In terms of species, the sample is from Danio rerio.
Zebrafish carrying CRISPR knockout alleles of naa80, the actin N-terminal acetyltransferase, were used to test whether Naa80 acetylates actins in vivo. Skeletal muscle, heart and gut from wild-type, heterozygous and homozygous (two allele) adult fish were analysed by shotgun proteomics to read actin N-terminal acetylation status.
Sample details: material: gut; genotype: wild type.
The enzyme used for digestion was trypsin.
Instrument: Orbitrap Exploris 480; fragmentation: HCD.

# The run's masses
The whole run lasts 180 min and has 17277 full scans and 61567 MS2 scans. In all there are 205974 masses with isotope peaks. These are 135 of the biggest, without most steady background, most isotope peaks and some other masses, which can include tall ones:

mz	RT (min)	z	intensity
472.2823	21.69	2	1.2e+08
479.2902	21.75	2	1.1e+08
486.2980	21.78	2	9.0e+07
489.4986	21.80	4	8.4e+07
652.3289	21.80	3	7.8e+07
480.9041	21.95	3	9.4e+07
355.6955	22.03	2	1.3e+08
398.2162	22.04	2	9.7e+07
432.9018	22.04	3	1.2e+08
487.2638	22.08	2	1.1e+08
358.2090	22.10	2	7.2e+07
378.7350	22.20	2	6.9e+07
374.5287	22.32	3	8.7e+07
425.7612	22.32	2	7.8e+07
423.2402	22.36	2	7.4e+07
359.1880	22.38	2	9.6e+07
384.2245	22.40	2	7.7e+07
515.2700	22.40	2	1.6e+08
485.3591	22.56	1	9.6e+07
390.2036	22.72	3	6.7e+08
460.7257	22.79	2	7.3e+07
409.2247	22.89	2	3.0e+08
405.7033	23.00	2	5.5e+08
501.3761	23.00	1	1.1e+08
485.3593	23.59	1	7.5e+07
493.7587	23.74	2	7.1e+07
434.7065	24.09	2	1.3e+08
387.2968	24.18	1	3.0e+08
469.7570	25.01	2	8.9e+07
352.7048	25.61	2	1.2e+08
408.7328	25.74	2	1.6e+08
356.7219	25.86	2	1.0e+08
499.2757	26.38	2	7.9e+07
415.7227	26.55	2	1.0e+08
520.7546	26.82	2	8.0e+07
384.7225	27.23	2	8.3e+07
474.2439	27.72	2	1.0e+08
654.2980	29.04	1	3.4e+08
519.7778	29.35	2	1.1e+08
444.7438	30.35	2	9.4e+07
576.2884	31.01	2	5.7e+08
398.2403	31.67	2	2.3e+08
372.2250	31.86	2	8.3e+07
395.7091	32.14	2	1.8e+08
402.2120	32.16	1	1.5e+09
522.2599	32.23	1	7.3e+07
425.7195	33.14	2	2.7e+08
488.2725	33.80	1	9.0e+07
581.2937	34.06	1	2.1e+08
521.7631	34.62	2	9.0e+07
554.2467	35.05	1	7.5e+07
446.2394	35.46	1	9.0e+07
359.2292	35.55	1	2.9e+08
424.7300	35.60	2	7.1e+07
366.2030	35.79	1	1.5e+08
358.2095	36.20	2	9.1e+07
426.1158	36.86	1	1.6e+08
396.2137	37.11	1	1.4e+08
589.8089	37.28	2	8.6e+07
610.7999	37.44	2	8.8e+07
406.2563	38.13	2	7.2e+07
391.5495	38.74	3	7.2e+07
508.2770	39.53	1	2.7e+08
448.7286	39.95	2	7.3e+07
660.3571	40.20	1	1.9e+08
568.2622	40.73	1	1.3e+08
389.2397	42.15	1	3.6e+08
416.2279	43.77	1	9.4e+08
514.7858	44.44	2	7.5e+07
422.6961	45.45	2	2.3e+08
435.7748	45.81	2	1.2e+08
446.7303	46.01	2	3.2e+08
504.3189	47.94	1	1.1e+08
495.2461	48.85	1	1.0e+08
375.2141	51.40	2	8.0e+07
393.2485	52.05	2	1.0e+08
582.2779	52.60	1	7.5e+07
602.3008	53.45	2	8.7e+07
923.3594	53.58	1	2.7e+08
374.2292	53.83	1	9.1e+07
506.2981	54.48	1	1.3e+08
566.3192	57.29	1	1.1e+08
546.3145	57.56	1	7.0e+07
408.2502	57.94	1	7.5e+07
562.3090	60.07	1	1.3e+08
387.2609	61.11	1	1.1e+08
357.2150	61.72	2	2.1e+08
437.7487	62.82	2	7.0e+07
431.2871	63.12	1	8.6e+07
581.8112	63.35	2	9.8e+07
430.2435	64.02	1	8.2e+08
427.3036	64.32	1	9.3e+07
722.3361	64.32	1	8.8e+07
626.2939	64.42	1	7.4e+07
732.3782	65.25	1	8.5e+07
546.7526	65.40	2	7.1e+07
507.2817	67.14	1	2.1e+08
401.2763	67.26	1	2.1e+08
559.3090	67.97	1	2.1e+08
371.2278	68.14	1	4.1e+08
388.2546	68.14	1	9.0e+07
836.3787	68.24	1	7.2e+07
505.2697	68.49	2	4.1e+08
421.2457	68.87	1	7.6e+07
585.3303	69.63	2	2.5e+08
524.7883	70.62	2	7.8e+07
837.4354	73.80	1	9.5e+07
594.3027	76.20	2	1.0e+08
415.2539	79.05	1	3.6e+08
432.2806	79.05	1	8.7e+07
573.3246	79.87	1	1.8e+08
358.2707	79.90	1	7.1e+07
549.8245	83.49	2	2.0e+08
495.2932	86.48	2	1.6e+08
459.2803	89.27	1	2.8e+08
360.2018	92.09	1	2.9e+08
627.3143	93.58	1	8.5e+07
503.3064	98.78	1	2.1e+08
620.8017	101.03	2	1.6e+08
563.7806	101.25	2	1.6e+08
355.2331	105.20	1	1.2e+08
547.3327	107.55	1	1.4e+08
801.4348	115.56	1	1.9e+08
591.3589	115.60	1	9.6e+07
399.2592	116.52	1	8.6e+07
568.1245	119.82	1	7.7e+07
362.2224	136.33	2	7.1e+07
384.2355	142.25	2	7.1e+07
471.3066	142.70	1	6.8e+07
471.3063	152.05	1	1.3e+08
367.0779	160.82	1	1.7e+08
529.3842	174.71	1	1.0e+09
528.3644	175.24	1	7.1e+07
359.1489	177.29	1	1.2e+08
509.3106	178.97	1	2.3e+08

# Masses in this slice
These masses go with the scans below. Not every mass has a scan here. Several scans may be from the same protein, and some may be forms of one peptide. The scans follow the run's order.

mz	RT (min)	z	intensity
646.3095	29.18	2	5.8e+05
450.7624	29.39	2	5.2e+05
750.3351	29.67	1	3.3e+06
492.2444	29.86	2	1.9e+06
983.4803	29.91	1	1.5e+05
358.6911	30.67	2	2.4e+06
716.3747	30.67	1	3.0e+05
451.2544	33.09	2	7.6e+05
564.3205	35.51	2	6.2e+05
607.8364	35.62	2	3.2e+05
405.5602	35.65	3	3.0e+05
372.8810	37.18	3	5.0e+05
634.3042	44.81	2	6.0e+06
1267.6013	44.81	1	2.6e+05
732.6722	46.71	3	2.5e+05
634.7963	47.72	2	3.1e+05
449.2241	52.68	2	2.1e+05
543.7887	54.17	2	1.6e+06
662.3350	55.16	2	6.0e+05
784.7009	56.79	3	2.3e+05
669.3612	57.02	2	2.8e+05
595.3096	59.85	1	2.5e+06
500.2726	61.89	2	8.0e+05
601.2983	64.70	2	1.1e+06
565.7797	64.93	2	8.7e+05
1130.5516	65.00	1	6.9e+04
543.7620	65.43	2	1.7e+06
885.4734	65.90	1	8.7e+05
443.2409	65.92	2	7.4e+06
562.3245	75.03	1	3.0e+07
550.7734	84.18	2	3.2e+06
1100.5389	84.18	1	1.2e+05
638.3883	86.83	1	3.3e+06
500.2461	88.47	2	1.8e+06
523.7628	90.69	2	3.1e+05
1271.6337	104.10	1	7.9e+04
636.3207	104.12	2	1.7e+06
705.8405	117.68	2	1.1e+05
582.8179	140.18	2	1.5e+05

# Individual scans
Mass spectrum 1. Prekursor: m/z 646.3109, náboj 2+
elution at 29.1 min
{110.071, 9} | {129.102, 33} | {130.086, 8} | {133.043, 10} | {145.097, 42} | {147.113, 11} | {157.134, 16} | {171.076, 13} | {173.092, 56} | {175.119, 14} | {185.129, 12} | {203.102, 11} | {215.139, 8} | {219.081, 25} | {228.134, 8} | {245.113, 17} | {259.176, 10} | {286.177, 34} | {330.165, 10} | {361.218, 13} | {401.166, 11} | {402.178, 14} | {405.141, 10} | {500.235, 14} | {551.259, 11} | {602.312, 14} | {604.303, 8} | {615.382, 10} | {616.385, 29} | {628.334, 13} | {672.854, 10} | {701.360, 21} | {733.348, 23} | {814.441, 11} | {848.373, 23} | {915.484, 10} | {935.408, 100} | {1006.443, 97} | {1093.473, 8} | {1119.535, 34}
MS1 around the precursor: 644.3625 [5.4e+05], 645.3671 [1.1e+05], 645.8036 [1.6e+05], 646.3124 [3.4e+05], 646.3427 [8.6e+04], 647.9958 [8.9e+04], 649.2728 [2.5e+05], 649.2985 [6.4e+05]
Peptide: TALASDEQDSVR
Match confidence: 99%
Protein: Protein phosphatase 2, regulatory subunit A, beta a (ppp2r1ba, A5PMV7)
Annotated peaks: {"a2": 145.10, "internal AL-CO": 157.13, "b2": 173.09, "y1": 175.12, "internal AL": 185.13, "b3": 286.18, "y3": 361.22, "y10-H2O^2": 551.26, "y5": 604.30, "y6": 733.35, "y7": 848.37, "y8": 935.41, "y9": 1006.44, "y10": 1119.54}

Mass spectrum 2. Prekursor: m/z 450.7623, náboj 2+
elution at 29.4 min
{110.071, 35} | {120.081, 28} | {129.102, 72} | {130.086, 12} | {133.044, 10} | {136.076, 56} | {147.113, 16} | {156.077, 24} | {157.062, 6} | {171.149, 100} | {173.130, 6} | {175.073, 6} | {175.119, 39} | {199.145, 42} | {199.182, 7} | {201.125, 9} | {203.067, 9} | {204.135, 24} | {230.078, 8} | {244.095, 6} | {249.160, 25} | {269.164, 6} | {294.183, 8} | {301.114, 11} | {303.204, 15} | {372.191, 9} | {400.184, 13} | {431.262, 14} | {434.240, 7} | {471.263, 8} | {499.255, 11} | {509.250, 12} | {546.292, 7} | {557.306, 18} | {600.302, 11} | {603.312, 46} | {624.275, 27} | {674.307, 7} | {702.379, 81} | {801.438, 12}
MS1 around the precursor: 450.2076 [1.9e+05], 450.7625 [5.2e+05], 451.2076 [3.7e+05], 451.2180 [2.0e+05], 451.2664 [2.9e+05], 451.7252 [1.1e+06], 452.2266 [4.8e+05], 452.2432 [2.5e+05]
Peptide: VVVGDGAVGK
Match confidence: 99%
Protein: Cell division control protein 42 homolog (cdc42l, Q7ZUQ1)
Annotated peaks: {"y1-H2O": 129.10, "y1-NH3": 130.09, "y1": 147.11, "a2": 171.15, "b2": 199.15, "y2": 204.14, "internal GDG": 230.08, "internal DGA": 244.10, "internal GDGA": 301.11, "y3": 303.20, "y5": 431.26, "y6": 546.29, "y7": 603.31, "y8": 702.38}

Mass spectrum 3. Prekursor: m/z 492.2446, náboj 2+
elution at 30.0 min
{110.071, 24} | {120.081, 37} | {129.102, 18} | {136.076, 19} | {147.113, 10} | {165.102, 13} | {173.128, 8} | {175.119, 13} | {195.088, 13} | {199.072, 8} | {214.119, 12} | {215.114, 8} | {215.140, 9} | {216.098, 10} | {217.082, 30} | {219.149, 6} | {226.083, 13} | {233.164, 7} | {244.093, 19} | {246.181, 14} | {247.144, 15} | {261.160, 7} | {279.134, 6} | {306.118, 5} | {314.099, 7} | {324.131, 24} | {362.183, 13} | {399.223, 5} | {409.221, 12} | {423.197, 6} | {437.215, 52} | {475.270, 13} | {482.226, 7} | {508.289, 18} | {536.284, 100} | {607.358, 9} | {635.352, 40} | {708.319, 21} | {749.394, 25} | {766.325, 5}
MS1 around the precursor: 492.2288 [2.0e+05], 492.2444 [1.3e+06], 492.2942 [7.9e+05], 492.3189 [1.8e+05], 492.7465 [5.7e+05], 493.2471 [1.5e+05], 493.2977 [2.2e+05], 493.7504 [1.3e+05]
Peptide: HGEIVVNES
Match confidence: 99%
Protein: Glutathione S-transferase rho (gstr, Q1L907)
Annotated peaks: {"Imm-H": 110.07, "b2": 195.09, "internal VN": 214.12, "internal NE-CO": 216.10, "y2-H2O": 217.08, "internal NE-H2O": 226.08, "internal NE": 244.09, "b3-H2O": 306.12, "b3": 324.13, "internal GEIV": 399.22, "a4": 409.22, "b4": 437.22, "a5": 508.29, "b5": 536.28, "a6": 607.36, "b6": 635.35, "b7": 749.39}

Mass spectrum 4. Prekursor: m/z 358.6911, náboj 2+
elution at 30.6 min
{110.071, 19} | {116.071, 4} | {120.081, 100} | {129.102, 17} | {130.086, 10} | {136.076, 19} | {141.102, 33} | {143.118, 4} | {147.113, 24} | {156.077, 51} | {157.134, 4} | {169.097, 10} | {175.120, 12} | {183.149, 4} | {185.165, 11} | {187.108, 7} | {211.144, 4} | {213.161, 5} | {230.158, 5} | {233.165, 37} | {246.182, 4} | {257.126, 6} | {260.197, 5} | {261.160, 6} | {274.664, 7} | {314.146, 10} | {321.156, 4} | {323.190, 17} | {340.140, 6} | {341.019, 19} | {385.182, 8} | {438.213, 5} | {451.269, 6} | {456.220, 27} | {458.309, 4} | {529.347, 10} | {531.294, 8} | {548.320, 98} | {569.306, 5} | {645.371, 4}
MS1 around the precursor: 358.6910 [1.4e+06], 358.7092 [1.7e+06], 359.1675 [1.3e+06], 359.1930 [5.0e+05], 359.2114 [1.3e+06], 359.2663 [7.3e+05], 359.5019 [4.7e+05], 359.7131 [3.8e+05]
Peptide: FLAAGTH
Match confidence: 99%
Protein: Small ribosomal subunit protein uS2 (rpsa, Q803F6)
Annotated peaks: {"Imm-H": 110.07, "Imm-F": 120.08, "y1": 156.08, "a2": 233.17, "y2": 257.13, "b2": 261.16, "y3": 314.15, "y4": 385.18, "y5-H2O": 438.21, "y5": 456.22, "y6": 569.31}

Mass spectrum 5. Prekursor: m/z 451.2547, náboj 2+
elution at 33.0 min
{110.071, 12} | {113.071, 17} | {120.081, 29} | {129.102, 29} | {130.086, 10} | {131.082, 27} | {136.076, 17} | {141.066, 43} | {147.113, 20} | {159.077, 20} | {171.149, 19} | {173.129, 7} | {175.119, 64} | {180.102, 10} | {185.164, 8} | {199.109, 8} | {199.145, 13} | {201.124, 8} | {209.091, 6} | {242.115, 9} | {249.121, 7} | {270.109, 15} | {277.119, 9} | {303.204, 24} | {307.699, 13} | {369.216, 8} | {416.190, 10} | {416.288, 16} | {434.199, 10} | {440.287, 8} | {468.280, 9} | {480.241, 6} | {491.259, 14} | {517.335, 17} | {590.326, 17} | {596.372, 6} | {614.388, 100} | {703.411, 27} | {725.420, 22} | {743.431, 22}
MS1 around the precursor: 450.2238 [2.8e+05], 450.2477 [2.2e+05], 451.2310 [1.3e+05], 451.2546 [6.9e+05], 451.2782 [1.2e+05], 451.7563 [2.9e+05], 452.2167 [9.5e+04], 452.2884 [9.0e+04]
Peptide: no reliable match

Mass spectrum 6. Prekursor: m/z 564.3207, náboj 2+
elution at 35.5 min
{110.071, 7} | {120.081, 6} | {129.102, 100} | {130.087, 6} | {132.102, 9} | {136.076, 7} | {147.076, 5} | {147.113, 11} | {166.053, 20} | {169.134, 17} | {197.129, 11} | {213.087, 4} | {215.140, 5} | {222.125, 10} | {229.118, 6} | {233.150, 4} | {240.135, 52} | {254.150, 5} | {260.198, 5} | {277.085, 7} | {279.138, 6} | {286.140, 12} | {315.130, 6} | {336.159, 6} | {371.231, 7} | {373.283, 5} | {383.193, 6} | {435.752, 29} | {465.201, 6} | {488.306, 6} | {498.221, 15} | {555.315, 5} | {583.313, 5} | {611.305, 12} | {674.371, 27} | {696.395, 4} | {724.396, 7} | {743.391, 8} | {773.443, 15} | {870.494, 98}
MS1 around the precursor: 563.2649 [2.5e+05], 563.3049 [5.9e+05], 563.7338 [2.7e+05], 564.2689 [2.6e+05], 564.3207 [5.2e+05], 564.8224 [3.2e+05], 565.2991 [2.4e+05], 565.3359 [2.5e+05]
Peptide: EKPVGEDILK
Match confidence: 99%
Protein: Glutathione S-transferase rho (gstr, Q1L907)
Annotated peaks: {"y1-H2O": 129.10, "y1-NH3": 130.09, "y1": 147.11, "internal PV-CO": 169.13, "internal PV": 197.13, "internal DI": 229.12, "b2-H2O": 240.14, "internal PVG": 254.15, "y2": 260.20, "internal VGE": 286.14, "y3": 373.28, "internal PVGE": 383.19, "y8^2": 435.75, "y4": 488.31, "internal PVGED": 498.22, "prec-H2O^2": 555.32, "internal PVGEDI": 611.31, "y6": 674.37, "y7": 773.44, "y8": 870.49}

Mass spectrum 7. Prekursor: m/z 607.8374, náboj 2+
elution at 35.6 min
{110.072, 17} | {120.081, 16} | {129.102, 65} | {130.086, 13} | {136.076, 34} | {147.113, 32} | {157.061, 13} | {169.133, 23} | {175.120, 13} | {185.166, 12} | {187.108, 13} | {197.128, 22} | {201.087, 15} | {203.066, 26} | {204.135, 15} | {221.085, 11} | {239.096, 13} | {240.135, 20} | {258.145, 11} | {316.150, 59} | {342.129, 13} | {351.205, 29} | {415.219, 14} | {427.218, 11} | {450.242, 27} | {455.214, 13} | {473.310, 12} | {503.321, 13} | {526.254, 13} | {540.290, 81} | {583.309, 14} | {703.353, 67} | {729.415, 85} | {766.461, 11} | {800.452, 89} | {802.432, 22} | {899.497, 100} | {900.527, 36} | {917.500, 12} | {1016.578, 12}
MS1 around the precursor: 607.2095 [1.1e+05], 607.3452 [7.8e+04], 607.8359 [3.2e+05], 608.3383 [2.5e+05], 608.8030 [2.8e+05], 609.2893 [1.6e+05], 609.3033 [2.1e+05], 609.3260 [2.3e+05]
Peptide: SDIVAPEDLKK
Match confidence: 99%
Protein: Mitochondrial fission 1 protein (fis1, A0A2R8Q8G0)
Annotated peaks: {"y1-H2O": 129.10, "y1-NH3": 130.09, "y1": 147.11, "b2": 203.07, "b3": 316.15, "internal PED": 342.13, "b4": 415.22, "internal PEDL": 455.21, "y4": 503.32, "b6": 583.31, "y6": 729.42, "y7": 800.45}

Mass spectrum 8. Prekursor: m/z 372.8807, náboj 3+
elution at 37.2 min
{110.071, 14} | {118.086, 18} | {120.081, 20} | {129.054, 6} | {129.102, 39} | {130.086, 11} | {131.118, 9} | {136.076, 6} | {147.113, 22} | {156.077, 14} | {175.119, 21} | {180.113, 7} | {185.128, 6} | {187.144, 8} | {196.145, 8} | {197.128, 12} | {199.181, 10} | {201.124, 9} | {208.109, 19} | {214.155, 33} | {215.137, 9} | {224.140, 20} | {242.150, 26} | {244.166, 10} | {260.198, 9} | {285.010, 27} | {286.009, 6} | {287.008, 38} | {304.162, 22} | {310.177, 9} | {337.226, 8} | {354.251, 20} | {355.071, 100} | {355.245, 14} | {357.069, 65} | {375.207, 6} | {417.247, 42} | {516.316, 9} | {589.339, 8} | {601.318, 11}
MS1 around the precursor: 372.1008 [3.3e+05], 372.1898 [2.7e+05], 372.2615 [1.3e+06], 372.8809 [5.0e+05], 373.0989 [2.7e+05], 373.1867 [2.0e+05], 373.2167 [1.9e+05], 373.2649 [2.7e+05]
Peptide: KTIEEVIER
Match confidence: 80%
Other contenders: something unlisted - 20%
Protein: Retinal dehydrogenase 2 (aldh1a2, Q90XS8), if the peptide is right
Annotated peaks: {"y1": 175.12, "y2": 304.16, "y3": 417.25, "y4": 516.32, "b5": 601.32}

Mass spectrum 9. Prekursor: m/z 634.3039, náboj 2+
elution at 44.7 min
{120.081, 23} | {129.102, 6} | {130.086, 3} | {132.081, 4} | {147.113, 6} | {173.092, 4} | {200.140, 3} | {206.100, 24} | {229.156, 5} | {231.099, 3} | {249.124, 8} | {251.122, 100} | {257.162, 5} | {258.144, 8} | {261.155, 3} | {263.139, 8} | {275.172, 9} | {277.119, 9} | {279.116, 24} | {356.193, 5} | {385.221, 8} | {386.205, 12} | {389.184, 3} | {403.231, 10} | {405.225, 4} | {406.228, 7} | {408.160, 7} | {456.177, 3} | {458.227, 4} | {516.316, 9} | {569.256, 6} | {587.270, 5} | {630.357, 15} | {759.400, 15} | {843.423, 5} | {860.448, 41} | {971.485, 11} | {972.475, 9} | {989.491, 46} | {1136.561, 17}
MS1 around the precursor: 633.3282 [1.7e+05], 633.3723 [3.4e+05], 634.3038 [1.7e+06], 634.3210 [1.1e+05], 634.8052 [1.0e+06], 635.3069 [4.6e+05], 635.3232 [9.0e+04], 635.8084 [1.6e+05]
Peptide: MFETENLQQK
Match confidence: 99%
Protein: Glutathione S-transferase rho (gstr, Q1L907)
Annotated peaks: {"Imm-F": 120.08, "y1-H2O": 129.10, "y1-NH3": 130.09, "y1": 147.11, "internal ET": 231.10, "internal FE-CO": 249.12, "a2": 251.12, "y2-H2O": 257.16, "y2-NH3": 258.14, "y2": 275.17, "internal FE": 277.12, "b2": 279.12, "internal NLQ": 356.19, "y3-H2O": 385.22, "y3-NH3": 386.21, "y3": 403.23, "b3": 408.16, "internal TENL": 458.23, "y4": 516.32, "y5": 630.36, "y6": 759.40, "y7-NH3": 843.42, "y7": 860.45, "y8-H2O": 971.49, "y8-NH3": 972.48, "y8": 989.49, "y9": 1136.56}

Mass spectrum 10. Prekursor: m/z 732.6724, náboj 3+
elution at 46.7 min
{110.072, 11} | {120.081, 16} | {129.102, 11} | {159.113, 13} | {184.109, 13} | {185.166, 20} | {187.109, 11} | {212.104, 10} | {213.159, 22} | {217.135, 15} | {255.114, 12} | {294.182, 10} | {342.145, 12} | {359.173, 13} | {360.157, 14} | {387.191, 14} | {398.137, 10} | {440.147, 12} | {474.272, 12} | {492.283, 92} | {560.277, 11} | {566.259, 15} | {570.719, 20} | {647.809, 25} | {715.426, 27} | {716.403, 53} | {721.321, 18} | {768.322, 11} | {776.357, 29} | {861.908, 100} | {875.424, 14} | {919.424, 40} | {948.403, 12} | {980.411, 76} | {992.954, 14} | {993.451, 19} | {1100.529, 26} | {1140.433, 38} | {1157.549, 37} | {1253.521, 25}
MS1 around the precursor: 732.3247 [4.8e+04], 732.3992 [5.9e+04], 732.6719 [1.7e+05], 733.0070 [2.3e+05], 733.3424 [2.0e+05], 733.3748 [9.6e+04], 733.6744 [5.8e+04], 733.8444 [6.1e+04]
Peptide: NPFDPTTEHGPQVSEEQQR
Match confidence: 99%
Protein: Retinal dehydrogenase 2 (aldh1a2, Q90XS8)
Annotated peaks: {"Imm-H": 110.07, "Imm-F": 120.08, "a2": 184.11, "b2": 212.10, "b3-NH3": 342.15, "b3": 359.17, "internal PFD": 360.16, "y4": 560.28, "internal PTTEH": 566.26, "y11^2": 647.81, "y6": 776.36, "y15^2": 861.91, "y7": 875.42, "y16^2": 919.42, "y17^2": 992.95, "y17^2 isotope": 993.45, "y9": 1100.53, "y10": 1157.55}

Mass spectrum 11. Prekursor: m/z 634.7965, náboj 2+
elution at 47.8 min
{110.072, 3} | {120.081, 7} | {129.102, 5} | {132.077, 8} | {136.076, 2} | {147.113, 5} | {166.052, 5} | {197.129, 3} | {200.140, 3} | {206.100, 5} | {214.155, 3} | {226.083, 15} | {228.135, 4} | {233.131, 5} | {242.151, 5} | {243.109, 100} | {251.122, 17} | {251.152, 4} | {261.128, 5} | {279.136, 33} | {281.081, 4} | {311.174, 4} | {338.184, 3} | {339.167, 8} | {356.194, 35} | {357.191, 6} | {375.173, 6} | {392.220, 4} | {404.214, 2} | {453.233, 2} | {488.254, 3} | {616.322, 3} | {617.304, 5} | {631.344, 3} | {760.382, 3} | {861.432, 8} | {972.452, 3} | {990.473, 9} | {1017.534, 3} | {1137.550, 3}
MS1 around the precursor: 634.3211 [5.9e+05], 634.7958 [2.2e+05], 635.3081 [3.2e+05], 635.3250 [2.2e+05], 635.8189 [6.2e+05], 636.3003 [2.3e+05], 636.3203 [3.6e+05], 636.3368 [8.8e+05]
Against scan 9, the neutral mass is about 0.99 Da heavier. Shared peaks include that scan's y1. Moved by the same mass: that scan's y3 to 404.21, y5 to 631.34, y6 to 760.38, y7 to 861.43, y8 to 990.47.
Peptide: MFETENLQQ[+0.9840]K
Match confidence: 60%
Other contenders: MFETENLQ[+0.9840]QK - 35%
The doubt is over which residue is modified.
Protein: Glutathione S-transferase rho (gstr, Q1L907)
Annotated peaks under the best match: {"Imm-F": 120.08, "y1-H2O": 129.10, "y1": 147.11, "a2": 251.12, "y3": 404.21, "y5": 631.34, "y6": 760.38, "y7": 861.43, "y8": 990.47, "y9": 1137.55}

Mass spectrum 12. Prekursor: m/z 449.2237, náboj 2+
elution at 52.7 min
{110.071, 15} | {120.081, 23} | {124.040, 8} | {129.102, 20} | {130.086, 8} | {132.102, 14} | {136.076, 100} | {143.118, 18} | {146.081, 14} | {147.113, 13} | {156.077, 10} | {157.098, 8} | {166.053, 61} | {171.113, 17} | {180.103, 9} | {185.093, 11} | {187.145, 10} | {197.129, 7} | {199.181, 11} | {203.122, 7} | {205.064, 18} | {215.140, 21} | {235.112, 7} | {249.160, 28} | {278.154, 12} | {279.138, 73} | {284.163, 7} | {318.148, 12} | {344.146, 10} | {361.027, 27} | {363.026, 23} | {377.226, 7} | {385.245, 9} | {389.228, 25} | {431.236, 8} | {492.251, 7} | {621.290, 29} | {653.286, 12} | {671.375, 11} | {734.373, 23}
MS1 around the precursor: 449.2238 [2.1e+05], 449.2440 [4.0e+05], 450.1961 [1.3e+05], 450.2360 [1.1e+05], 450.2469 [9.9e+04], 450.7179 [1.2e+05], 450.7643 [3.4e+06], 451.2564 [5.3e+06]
Peptide: YLEDVMK
Match confidence: 99%
Protein: Phosphoacetylglucosamine mutase (pgm3, Q5XFY0)
Annotated peaks: {"y1-H2O": 129.10, "y1-NH3": 130.09, "Imm-Y": 136.08, "y1": 147.11, "a2": 249.16, "y2": 278.15, "internal EDV": 344.15, "y3": 377.23, "y4": 492.25, "y5": 621.29, "y6": 734.37}

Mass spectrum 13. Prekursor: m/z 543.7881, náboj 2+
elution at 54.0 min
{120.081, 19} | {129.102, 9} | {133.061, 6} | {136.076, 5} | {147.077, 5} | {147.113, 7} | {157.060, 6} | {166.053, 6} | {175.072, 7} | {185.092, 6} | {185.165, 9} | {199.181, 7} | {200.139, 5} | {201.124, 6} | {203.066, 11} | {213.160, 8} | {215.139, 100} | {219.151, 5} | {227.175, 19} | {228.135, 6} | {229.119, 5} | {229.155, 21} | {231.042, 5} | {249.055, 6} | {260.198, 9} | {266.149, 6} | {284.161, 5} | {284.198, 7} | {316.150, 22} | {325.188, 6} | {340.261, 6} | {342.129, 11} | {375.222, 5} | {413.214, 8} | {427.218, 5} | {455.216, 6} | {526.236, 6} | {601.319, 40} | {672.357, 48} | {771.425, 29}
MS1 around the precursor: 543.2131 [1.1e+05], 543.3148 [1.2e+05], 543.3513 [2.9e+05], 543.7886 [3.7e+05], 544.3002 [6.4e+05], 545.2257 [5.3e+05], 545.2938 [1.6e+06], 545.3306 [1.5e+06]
Compared with scan 7, the neutral mass is about 128.10 Da lighter. Shared peaks include scan 7's b2, b3 and y1. Moved by the same mass: that scan's y4 to 375.22 (y3 here), y6 to 601.32 (y5 here), y7 to 672.36 (y6 here).
Peptide: SDIVAPEDLK
Match confidence: 99%
Protein: Mitochondrial fission 1 protein (fis1, A0A2R8Q8G0)
Annotated peaks: {"y1-H2O": 129.10, "y1": 147.11, "a2": 175.07, "b2": 203.07, "y2": 260.20, "internal IVA": 284.20, "b3": 316.15, "internal PED": 342.13, "y3": 375.22, "internal PEDL": 455.22, "y5": 601.32, "y6": 672.36, "y7": 771.43}

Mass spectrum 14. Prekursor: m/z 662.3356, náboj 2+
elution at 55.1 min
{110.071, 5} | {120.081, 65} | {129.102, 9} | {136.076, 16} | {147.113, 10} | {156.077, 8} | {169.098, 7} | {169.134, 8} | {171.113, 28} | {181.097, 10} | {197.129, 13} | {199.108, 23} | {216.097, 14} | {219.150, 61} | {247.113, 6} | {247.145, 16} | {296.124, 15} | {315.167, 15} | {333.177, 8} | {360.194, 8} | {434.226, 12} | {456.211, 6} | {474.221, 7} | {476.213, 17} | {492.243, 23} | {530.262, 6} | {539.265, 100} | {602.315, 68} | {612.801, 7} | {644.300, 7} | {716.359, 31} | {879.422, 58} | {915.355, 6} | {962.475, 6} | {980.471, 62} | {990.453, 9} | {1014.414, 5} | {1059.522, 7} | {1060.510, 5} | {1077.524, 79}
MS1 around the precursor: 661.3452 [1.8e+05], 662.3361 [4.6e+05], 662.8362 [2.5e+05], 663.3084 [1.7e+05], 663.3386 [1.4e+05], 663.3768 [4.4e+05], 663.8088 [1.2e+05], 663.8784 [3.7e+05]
Peptide: VFPTYNPATGEK
Match confidence: 99%
Protein: Retinal dehydrogenase 2 (aldh1a2, Q90XS8)
Annotated peaks: {"Imm-F": 120.08, "y1-H2O": 129.10, "Imm-Y": 136.08, "y1": 147.11, "internal PA": 169.10, "internal PT-CO": 171.11, "internal PT-H2O": 181.10, "internal PT": 199.11, "a2": 219.15, "b2": 247.15, "y3-H2O": 315.17, "y3": 333.18, "y4": 434.23, "internal PATGE": 456.21, "internal PTYN": 476.21, "y10-H2O^2": 530.26, "y10^2": 539.27, "y6": 602.32, "y11^2": 612.80, "y7": 716.36, "y8": 879.42, "y9": 980.47, "y10-H2O": 1059.52, "y10": 1077.52}

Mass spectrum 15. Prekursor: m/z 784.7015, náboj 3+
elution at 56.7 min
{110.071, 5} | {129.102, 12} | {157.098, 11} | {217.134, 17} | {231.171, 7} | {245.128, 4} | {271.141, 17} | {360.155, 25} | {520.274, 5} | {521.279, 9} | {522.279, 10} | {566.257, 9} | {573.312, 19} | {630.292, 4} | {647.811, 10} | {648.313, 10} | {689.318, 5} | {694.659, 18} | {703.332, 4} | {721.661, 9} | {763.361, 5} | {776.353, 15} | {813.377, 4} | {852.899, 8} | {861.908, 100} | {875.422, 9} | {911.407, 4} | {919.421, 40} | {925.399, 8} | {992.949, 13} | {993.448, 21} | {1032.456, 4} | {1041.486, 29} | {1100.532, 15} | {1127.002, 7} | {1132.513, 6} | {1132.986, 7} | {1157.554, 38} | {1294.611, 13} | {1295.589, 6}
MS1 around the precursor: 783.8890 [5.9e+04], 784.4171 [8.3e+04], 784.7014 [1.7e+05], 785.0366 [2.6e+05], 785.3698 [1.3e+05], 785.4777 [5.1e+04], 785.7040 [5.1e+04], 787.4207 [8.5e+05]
Relative to scan 10, the neutral mass is about 156.09 Da heavier. The peaks in common include that scan's y6, y7, y9, y10, y11^2, y15^2, y16^2 and y17^2.
Peptide: VGNPFDPTTEHGPQVSEEQQR
Match confidence: 99%
Protein: Retinal dehydrogenase 2 (aldh1a2, Q90XS8)
Annotated peaks: {"Imm-H": 110.07, "a2": 129.10, "b2": 157.10, "internal PF-CO": 217.13, "internal PF": 245.13, "b3": 271.14, "internal PFD": 360.16, "internal PTTEH": 566.26, "b6": 630.29, "y11^2": 647.81, "y11^2 isotope": 648.31, "y5": 689.32, "y18^3": 694.66, "y12-H2O^2": 703.33, "y6": 776.35, "y14^2": 813.38, "y15-H2O^2": 852.90, "y15^2": 861.91, "y7": 875.42, "y16^2": 919.42, "y17^2": 992.95, "y17^2 isotope": 993.45, "y18^2": 1041.49, "y9": 1100.53, "y20^2": 1127.00, "y10": 1157.55, "y11": 1294.61}

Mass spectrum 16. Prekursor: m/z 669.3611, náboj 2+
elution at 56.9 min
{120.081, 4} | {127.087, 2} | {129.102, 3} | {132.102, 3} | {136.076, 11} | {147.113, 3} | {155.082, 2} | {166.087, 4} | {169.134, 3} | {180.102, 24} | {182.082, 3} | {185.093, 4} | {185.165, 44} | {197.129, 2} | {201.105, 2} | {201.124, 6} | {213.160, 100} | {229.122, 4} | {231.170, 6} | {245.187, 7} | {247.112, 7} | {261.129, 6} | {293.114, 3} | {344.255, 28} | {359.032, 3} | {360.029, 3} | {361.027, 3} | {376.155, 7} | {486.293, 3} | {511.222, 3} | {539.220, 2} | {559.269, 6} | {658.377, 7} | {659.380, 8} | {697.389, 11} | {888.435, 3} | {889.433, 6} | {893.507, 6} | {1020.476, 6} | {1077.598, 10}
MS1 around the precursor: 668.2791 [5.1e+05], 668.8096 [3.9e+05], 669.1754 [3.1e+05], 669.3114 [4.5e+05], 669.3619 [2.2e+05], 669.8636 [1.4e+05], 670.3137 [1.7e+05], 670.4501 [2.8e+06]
Peptide: LM[+15.9949]PSPVPNPEIK
Match confidence: 65%
Other contenders: something unlisted - 35%
Protein: Retinal dehydrogenase 2 (aldh1a2, Q90XS8), if the peptide is right
Annotated peaks: {"y1-H2O": 129.10, "y1": 147.11, "b2-CH4SO": 197.13, "b2": 261.13, "y4": 486.29, "y6": 697.39, "y8": 893.51, "y10": 1077.60}

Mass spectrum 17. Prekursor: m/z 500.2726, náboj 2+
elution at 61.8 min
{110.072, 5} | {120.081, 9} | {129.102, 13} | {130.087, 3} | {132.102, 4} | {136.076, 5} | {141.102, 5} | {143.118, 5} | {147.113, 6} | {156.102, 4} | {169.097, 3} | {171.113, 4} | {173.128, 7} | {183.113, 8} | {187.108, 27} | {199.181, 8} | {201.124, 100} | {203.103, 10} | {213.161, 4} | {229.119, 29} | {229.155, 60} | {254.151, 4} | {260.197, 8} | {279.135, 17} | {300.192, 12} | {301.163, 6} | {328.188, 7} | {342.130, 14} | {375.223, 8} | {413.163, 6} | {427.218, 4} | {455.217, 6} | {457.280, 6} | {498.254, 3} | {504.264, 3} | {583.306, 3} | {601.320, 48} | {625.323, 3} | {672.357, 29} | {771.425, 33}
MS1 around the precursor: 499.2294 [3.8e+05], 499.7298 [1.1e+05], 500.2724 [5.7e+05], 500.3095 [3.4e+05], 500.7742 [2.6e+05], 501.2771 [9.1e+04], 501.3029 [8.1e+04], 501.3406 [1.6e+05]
Against scan 13, the neutral mass is about 87.03 Da lighter. Recurring here: scan 13's y1, y2, y3, y5, y6 and y7. Shifted by that mass: scan 13's b3 to 229.12 (b2 here).
Peptide: DIVAPEDLK
Match confidence: 99%
Protein: Mitochondrial fission 1 protein (fis1, A0A2R8Q8G0)
Annotated peaks: {"y1-H2O": 129.10, "y1-NH3": 130.09, "internal AP-CO": 141.10, "internal VA-CO": 143.12, "y1": 147.11, "internal AP": 169.10, "internal VA": 171.11, "a2": 201.12, "internal IV": 213.16, "b2": 229.12, "y2": 260.20, "a3": 300.19, "y5^2": 301.16, "b3": 328.19, "internal PED": 342.13, "y3": 375.22, "internal PEDL": 455.22, "y4": 504.26, "y5-H2O": 583.31, "y5": 601.32, "b6": 625.32, "y6": 672.36, "y7": 771.43}

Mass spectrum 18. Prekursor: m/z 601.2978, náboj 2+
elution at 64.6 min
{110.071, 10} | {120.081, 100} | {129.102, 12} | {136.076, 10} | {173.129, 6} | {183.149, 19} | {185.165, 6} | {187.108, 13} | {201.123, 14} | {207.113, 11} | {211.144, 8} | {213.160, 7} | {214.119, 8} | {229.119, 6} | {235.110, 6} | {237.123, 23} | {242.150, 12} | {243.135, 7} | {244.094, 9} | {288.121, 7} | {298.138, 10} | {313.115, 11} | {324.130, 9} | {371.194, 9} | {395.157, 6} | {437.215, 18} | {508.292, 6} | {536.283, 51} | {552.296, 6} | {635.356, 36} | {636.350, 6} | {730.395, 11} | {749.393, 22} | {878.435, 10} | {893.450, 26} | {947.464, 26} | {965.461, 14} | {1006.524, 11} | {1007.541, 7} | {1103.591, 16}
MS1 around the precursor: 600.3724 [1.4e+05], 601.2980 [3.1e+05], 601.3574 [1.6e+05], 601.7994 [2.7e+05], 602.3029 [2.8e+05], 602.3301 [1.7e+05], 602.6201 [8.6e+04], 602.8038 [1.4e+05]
Compared with scan 3, this peptide measures about 218.11 Da heavier. Shared peaks include scan 3's b3, b4, b5, b6 and b7.
Peptide: HGEIVVNESFA
Match confidence: 99%
Protein: Glutathione S-transferase rho (gstr, Q1L907)
Annotated peaks: {"Imm-H": 110.07, "Imm-F": 120.08, "internal IV-CO": 185.17, "internal IV": 213.16, "internal VN": 214.12, "y2": 237.12, "internal EI": 243.14, "internal NE": 244.09, "b3": 324.13, "b4": 437.22, "b5": 536.28, "b6": 635.36, "b7": 749.39, "b8": 878.44, "b9-H2O": 947.46, "b9": 965.46}

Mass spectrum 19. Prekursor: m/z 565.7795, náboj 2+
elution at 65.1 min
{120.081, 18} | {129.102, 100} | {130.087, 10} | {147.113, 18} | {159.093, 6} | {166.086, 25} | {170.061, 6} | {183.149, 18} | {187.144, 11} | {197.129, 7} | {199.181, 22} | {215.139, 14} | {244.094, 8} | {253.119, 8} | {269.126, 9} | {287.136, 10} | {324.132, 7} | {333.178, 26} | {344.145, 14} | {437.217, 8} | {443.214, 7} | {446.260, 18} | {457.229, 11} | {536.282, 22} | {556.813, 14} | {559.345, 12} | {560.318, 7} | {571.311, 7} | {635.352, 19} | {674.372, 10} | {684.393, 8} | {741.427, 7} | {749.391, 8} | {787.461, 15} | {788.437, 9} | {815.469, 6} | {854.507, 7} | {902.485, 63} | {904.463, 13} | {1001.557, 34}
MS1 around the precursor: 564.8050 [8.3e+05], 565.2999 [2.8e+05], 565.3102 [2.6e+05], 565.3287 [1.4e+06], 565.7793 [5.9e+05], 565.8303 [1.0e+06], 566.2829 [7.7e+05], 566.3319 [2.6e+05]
Against scan 18, the neutral mass is about 71.04 Da lighter. The peaks in common include that scan's b3, b4, b5, b6 and b7. Shifted by that mass: scan 18's y2 to 166.09 (y1 here).
Peptide: HGEIVVNESF
Match confidence: 99%
Protein: Glutathione S-transferase rho (gstr, Q1L907)
Annotated peaks: {"Imm-F": 120.08, "y1": 166.09, "y2": 253.12, "b3": 324.13, "b4": 437.22, "b5": 536.28, "b6": 635.35, "b7": 749.39}

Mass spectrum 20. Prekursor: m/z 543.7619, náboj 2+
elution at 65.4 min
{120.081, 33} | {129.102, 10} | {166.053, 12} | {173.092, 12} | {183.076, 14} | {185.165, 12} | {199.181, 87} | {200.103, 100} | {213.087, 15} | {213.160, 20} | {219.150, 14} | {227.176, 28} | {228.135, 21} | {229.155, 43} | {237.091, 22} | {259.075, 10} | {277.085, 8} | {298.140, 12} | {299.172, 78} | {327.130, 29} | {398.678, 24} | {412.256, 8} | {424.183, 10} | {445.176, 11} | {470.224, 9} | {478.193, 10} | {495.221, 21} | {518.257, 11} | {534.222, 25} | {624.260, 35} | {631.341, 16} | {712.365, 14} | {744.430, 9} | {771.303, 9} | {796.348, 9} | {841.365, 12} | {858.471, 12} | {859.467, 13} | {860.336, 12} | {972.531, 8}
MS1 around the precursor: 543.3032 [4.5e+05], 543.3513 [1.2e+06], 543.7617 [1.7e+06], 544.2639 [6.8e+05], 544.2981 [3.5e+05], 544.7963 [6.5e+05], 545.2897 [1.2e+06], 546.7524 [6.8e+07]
Peptide: LIPDNPAEM[+15.9949]A
Match confidence: 50%
Other contenders: something unlisted - 50%
Protein: Glutathione S-transferase rho (gstr, Q1L907), if the peptide is right
Annotated peaks: {"y2-CH4SO": 173.09, "a2": 199.18, "b2": 227.18, "y2": 237.09, "internal PAE": 298.14, "internal PDN": 327.13, "internal PDNP": 424.18, "internal PAEM[+15.9949]": 445.18, "y5-CH4SO": 470.22, "internal PDNPA": 495.22, "y5": 534.22, "internal PDNPAE": 624.26, "y8-CH4SO": 796.35, "y8": 860.34}

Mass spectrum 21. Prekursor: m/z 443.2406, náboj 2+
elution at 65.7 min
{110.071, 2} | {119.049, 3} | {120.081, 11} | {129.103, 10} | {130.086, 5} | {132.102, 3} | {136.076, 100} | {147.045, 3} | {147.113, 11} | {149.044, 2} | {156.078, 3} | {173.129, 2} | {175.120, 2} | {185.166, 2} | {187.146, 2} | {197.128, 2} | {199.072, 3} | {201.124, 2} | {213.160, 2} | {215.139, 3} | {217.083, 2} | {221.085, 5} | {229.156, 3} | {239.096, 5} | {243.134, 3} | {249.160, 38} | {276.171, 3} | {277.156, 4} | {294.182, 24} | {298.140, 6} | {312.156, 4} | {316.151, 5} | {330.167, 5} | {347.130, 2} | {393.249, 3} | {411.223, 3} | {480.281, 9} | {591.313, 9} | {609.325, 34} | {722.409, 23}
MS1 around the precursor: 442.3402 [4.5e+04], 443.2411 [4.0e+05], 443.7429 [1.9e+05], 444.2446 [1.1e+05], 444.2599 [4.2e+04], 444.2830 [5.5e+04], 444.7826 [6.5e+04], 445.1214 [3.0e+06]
Peptide: YLESVFK
Match confidence: 99%
Protein: Glutathione S-transferase rho (gstr, Q1L907)
Annotated peaks: {"Imm-F": 120.08, "y1-H2O": 129.10, "y1-NH3": 130.09, "Imm-Y": 136.08, "y1": 147.11, "internal ES-H2O": 199.07, "internal LE-CO": 215.14, "internal ES": 217.08, "internal LE": 243.13, "a2": 249.16, "y2-H2O": 276.17, "b2": 277.16, "y2": 294.18, "internal ESV-H2O": 298.14, "internal LES-H2O": 312.16, "internal ESV": 316.15, "internal LES": 330.17, "y3": 393.25, "y4": 480.28, "y5-H2O": 591.31, "y5": 609.33, "y6": 722.41}

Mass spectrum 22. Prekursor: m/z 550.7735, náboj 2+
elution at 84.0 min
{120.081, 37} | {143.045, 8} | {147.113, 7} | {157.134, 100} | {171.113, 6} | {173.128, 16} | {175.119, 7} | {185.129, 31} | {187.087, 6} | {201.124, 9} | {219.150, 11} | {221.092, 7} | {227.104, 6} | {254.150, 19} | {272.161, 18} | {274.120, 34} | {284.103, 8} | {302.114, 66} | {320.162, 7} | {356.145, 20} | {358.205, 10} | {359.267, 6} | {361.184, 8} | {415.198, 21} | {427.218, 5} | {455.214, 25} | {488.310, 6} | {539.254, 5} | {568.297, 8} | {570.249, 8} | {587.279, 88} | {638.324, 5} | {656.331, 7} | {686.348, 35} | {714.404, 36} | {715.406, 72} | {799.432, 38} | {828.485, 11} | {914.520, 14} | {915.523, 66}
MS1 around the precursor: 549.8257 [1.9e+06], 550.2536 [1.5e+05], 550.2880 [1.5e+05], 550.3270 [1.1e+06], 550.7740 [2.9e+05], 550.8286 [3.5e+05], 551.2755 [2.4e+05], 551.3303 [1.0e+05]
Peptide: DWLVPEGER
Match confidence: 99%
Protein: Glutathione S-transferase rho (gstr, Q1L907)
Annotated peaks: {"y1": 175.12, "a2": 274.12, "b2-H2O": 284.10, "b2": 302.11, "y3": 361.18, "b3": 415.20, "y5-NH3": 570.25, "y5": 587.28, "y6": 686.35, "y7": 799.43}

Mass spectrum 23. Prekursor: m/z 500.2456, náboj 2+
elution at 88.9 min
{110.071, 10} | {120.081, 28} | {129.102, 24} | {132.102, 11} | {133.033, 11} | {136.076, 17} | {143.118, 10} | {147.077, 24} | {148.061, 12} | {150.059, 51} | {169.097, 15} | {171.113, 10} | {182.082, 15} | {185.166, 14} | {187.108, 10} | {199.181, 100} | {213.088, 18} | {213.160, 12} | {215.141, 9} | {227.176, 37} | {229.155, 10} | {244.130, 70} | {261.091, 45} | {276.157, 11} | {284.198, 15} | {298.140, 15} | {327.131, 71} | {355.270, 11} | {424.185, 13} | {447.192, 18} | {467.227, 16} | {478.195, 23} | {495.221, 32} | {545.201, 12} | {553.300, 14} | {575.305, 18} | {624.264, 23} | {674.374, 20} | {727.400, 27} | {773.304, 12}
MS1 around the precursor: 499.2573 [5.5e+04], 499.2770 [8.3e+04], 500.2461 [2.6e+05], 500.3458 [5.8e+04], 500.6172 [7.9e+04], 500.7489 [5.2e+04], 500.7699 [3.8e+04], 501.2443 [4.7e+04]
Peptide: LIPDNPAEM
Match confidence: 55%
Other contenders: something unlisted - 45%
Protein: Glutathione S-transferase rho (gstr, Q1L907), if the peptide is right
Annotated peaks: {"y1": 150.06, "a2": 199.18, "b2": 227.18, "y2-H2O": 261.09, "internal PAE": 298.14, "internal PDN": 327.13, "internal PDNP": 424.19, "y4": 447.19, "internal PDNPA": 495.22, "b5": 553.30, "internal PDNPAE": 624.26}

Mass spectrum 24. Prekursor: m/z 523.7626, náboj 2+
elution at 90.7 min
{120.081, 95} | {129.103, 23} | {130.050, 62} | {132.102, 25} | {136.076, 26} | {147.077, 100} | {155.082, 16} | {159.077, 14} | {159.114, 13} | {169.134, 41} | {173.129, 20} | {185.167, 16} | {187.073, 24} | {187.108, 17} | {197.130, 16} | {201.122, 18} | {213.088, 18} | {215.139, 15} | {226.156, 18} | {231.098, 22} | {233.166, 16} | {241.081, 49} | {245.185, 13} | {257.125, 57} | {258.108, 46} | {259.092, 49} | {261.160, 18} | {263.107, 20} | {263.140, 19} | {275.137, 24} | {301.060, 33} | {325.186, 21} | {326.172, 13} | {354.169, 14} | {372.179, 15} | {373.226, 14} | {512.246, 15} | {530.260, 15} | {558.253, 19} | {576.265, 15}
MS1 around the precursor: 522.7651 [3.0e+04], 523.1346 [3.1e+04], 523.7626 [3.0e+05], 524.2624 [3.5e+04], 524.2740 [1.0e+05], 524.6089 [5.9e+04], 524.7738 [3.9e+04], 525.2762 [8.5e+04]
Peptide: EEIFGPVQQ
Match confidence: 99%
Protein: Retinal dehydrogenase 2 (aldh1a2, Q90XS8)
Annotated peaks: {"Imm-F": 120.08, "y1-NH3": 130.05, "y1": 147.08, "internal GP": 155.08, "internal PV-CO": 169.13, "internal PV": 197.13, "a2": 231.10, "internal IF-CO": 233.17, "b2-H2O": 241.08, "y2-H2O": 257.13, "y2-NH3": 258.11, "b2": 259.09, "internal IF": 261.16, "y2": 275.14, "internal PVQ": 325.19, "b3-H2O": 354.17, "b3": 372.18, "b5-H2O": 558.25, "b5": 576.27}

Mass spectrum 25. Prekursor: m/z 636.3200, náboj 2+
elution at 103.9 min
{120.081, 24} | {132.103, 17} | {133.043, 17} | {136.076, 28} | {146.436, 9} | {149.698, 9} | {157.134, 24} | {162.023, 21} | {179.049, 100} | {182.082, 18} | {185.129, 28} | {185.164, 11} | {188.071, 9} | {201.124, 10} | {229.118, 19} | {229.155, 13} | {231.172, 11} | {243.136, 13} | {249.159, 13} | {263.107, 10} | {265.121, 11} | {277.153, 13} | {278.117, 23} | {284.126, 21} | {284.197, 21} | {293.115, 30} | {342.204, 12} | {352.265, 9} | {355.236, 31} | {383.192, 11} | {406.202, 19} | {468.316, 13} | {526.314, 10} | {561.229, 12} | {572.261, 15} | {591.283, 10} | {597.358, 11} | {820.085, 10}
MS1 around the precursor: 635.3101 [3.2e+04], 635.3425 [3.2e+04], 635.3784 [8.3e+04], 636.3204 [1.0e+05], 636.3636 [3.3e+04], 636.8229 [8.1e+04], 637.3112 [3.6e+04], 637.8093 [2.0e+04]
Peptide: AIVAIENPADVC[+57.0215]
Match confidence: 99%
Protein: Small ribosomal subunit protein uS2 (rpsa, Q803F6)
Annotated peaks: {"Imm-C(cam)": 133.04, "a2": 157.13, "y1": 179.05, "b2": 185.13, "y2": 278.12, "internal PAD": 284.13, "b3": 284.20, "b4": 355.24, "internal PADV": 383.19, "b5": 468.32, "y5": 561.23, "b6": 597.36}

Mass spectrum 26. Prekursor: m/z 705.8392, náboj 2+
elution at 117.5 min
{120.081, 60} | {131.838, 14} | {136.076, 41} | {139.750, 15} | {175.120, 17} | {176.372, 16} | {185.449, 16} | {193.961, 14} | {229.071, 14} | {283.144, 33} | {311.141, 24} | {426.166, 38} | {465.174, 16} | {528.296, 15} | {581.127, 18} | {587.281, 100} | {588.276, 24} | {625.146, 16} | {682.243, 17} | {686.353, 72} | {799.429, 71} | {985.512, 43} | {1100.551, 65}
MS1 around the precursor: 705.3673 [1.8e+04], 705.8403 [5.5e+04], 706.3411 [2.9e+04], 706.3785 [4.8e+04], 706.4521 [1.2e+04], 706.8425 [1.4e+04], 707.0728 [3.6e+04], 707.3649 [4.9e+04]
Against scan 22, the neutral mass is about 310.13 Da heavier. Recurring here: that scan's y1, y5, y6 and y7.
Peptide: FYDWLVPEGER
Match confidence: 99%
Protein: Glutathione S-transferase rho (gstr, Q1L907)
Annotated peaks: {"Imm-F": 120.08, "Imm-Y": 136.08, "y1": 175.12, "a2": 283.14, "b2": 311.14, "b3": 426.17, "y5": 587.28, "y6": 686.35, "y7": 799.43, "y8": 985.51, "y9": 1100.55}

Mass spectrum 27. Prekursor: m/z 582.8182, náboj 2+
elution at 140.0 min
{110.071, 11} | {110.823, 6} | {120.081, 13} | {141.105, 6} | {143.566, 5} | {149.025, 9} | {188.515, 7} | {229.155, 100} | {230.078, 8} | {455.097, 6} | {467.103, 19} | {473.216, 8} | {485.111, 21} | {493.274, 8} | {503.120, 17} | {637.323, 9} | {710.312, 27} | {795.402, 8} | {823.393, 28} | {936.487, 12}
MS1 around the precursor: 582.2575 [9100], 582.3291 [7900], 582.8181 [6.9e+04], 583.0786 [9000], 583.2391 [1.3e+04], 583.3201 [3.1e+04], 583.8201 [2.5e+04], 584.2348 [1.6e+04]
Peptide: DNTIEHLLPL
Match confidence: 80%
Other contenders: something unlisted - 20%
Protein: Protein phosphatase 2, regulatory subunit A, beta a (ppp2r1ba, A5PMV7), if the peptide is right
Annotated peaks: {"Imm-H": 110.07, "y2": 229.16, "b2": 230.08, "b6": 710.31, "a7": 795.40, "b7": 823.39, "b8": 936.49}

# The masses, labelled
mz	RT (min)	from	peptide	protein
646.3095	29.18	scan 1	TALASDEQDSVR	ppp2r1ba
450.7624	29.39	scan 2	VVVGDGAVGK	cdc42l
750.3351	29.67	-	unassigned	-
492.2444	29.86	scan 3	HGEIVVNES	gstr
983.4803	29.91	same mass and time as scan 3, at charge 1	HGEIVVNES	gstr
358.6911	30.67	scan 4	FLAAGTH	rpsa
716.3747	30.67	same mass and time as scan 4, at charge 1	FLAAGTH	rpsa
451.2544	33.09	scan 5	unassigned	-
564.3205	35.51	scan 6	EKPVGEDILK	gstr
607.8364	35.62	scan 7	SDIVAPEDLKK	fis1
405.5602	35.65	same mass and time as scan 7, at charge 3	SDIVAPEDLKK	fis1
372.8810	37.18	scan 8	KTIEEVIER (uncertain)	aldh1a2, if the peptide is right
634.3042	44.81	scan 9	MFETENLQQK	gstr
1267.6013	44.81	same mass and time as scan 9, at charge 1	MFETENLQQK	gstr
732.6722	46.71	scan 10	NPFDPTTEHGPQVSEEQQR	aldh1a2
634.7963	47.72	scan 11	MFETENLQQ[+0.9840]K (site uncertain)	gstr
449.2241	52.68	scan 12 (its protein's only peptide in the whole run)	YLEDVMK	pgm3 (rests on one peptide)
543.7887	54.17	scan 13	SDIVAPEDLK	fis1
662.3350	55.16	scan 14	VFPTYNPATGEK	aldh1a2
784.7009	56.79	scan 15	VGNPFDPTTEHGPQVSEEQQR	aldh1a2
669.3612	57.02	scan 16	LM[+15.9949]PSPVPNPEIK (uncertain)	aldh1a2, if the peptide is right
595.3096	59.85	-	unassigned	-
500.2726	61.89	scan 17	DIVAPEDLK	fis1
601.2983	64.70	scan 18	HGEIVVNESFA	gstr
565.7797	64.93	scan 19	HGEIVVNESF	gstr
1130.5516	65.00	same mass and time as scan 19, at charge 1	HGEIVVNESF	gstr
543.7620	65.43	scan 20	LIPDNPAEM[+15.9949]A (uncertain)	gstr, if the peptide is right
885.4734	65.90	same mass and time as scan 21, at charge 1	YLESVFK	gstr
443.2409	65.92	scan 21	YLESVFK	gstr
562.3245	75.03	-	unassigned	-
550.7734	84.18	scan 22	DWLVPEGER	gstr
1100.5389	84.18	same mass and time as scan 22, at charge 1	DWLVPEGER	gstr
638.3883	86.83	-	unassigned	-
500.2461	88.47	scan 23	LIPDNPAEM (uncertain)	gstr, if the peptide is right
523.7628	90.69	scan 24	EEIFGPVQQ	aldh1a2
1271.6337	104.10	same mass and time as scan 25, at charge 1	AIVAIENPADVC[+57.0215]	rpsa
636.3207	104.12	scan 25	AIVAIENPADVC[+57.0215]	rpsa
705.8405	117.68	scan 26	FYDWLVPEGER	gstr
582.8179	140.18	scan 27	DNTIEHLLPL (uncertain)	ppp2r1ba, if the peptide is right

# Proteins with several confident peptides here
- Scans 3, 6, 9, 11, 18, 19, 21, 22 and 26: 8 peptides of Glutathione S-transferase rho (gstr, Q1L907). These scans cover residues 62-72, 76-82, 103-112, 118-128 and 215-224 of its 226 residues. Scans 20 and 23 may belong here too.
- Scans 4 and 25: 2 peptides of Small ribosomal subunit protein uS2 (rpsa, Q803F6). These scans cover residues 18-24 and 64-75 of its 308 residues.
- Scans 7, 13 and 17: 3 peptides of Mitochondrial fission 1 protein (fis1, A0A2R8Q8G0). These scans cover residues 6-16 of its 153 residues.
- Scans 10, 14, 15 and 24: 4 peptides of Retinal dehydrogenase 2 (aldh1a2, Q90XS8). These scans cover residues 54-65, 349-369 and 416-424 of its 518 residues. Scans 8 and 16 may belong here too.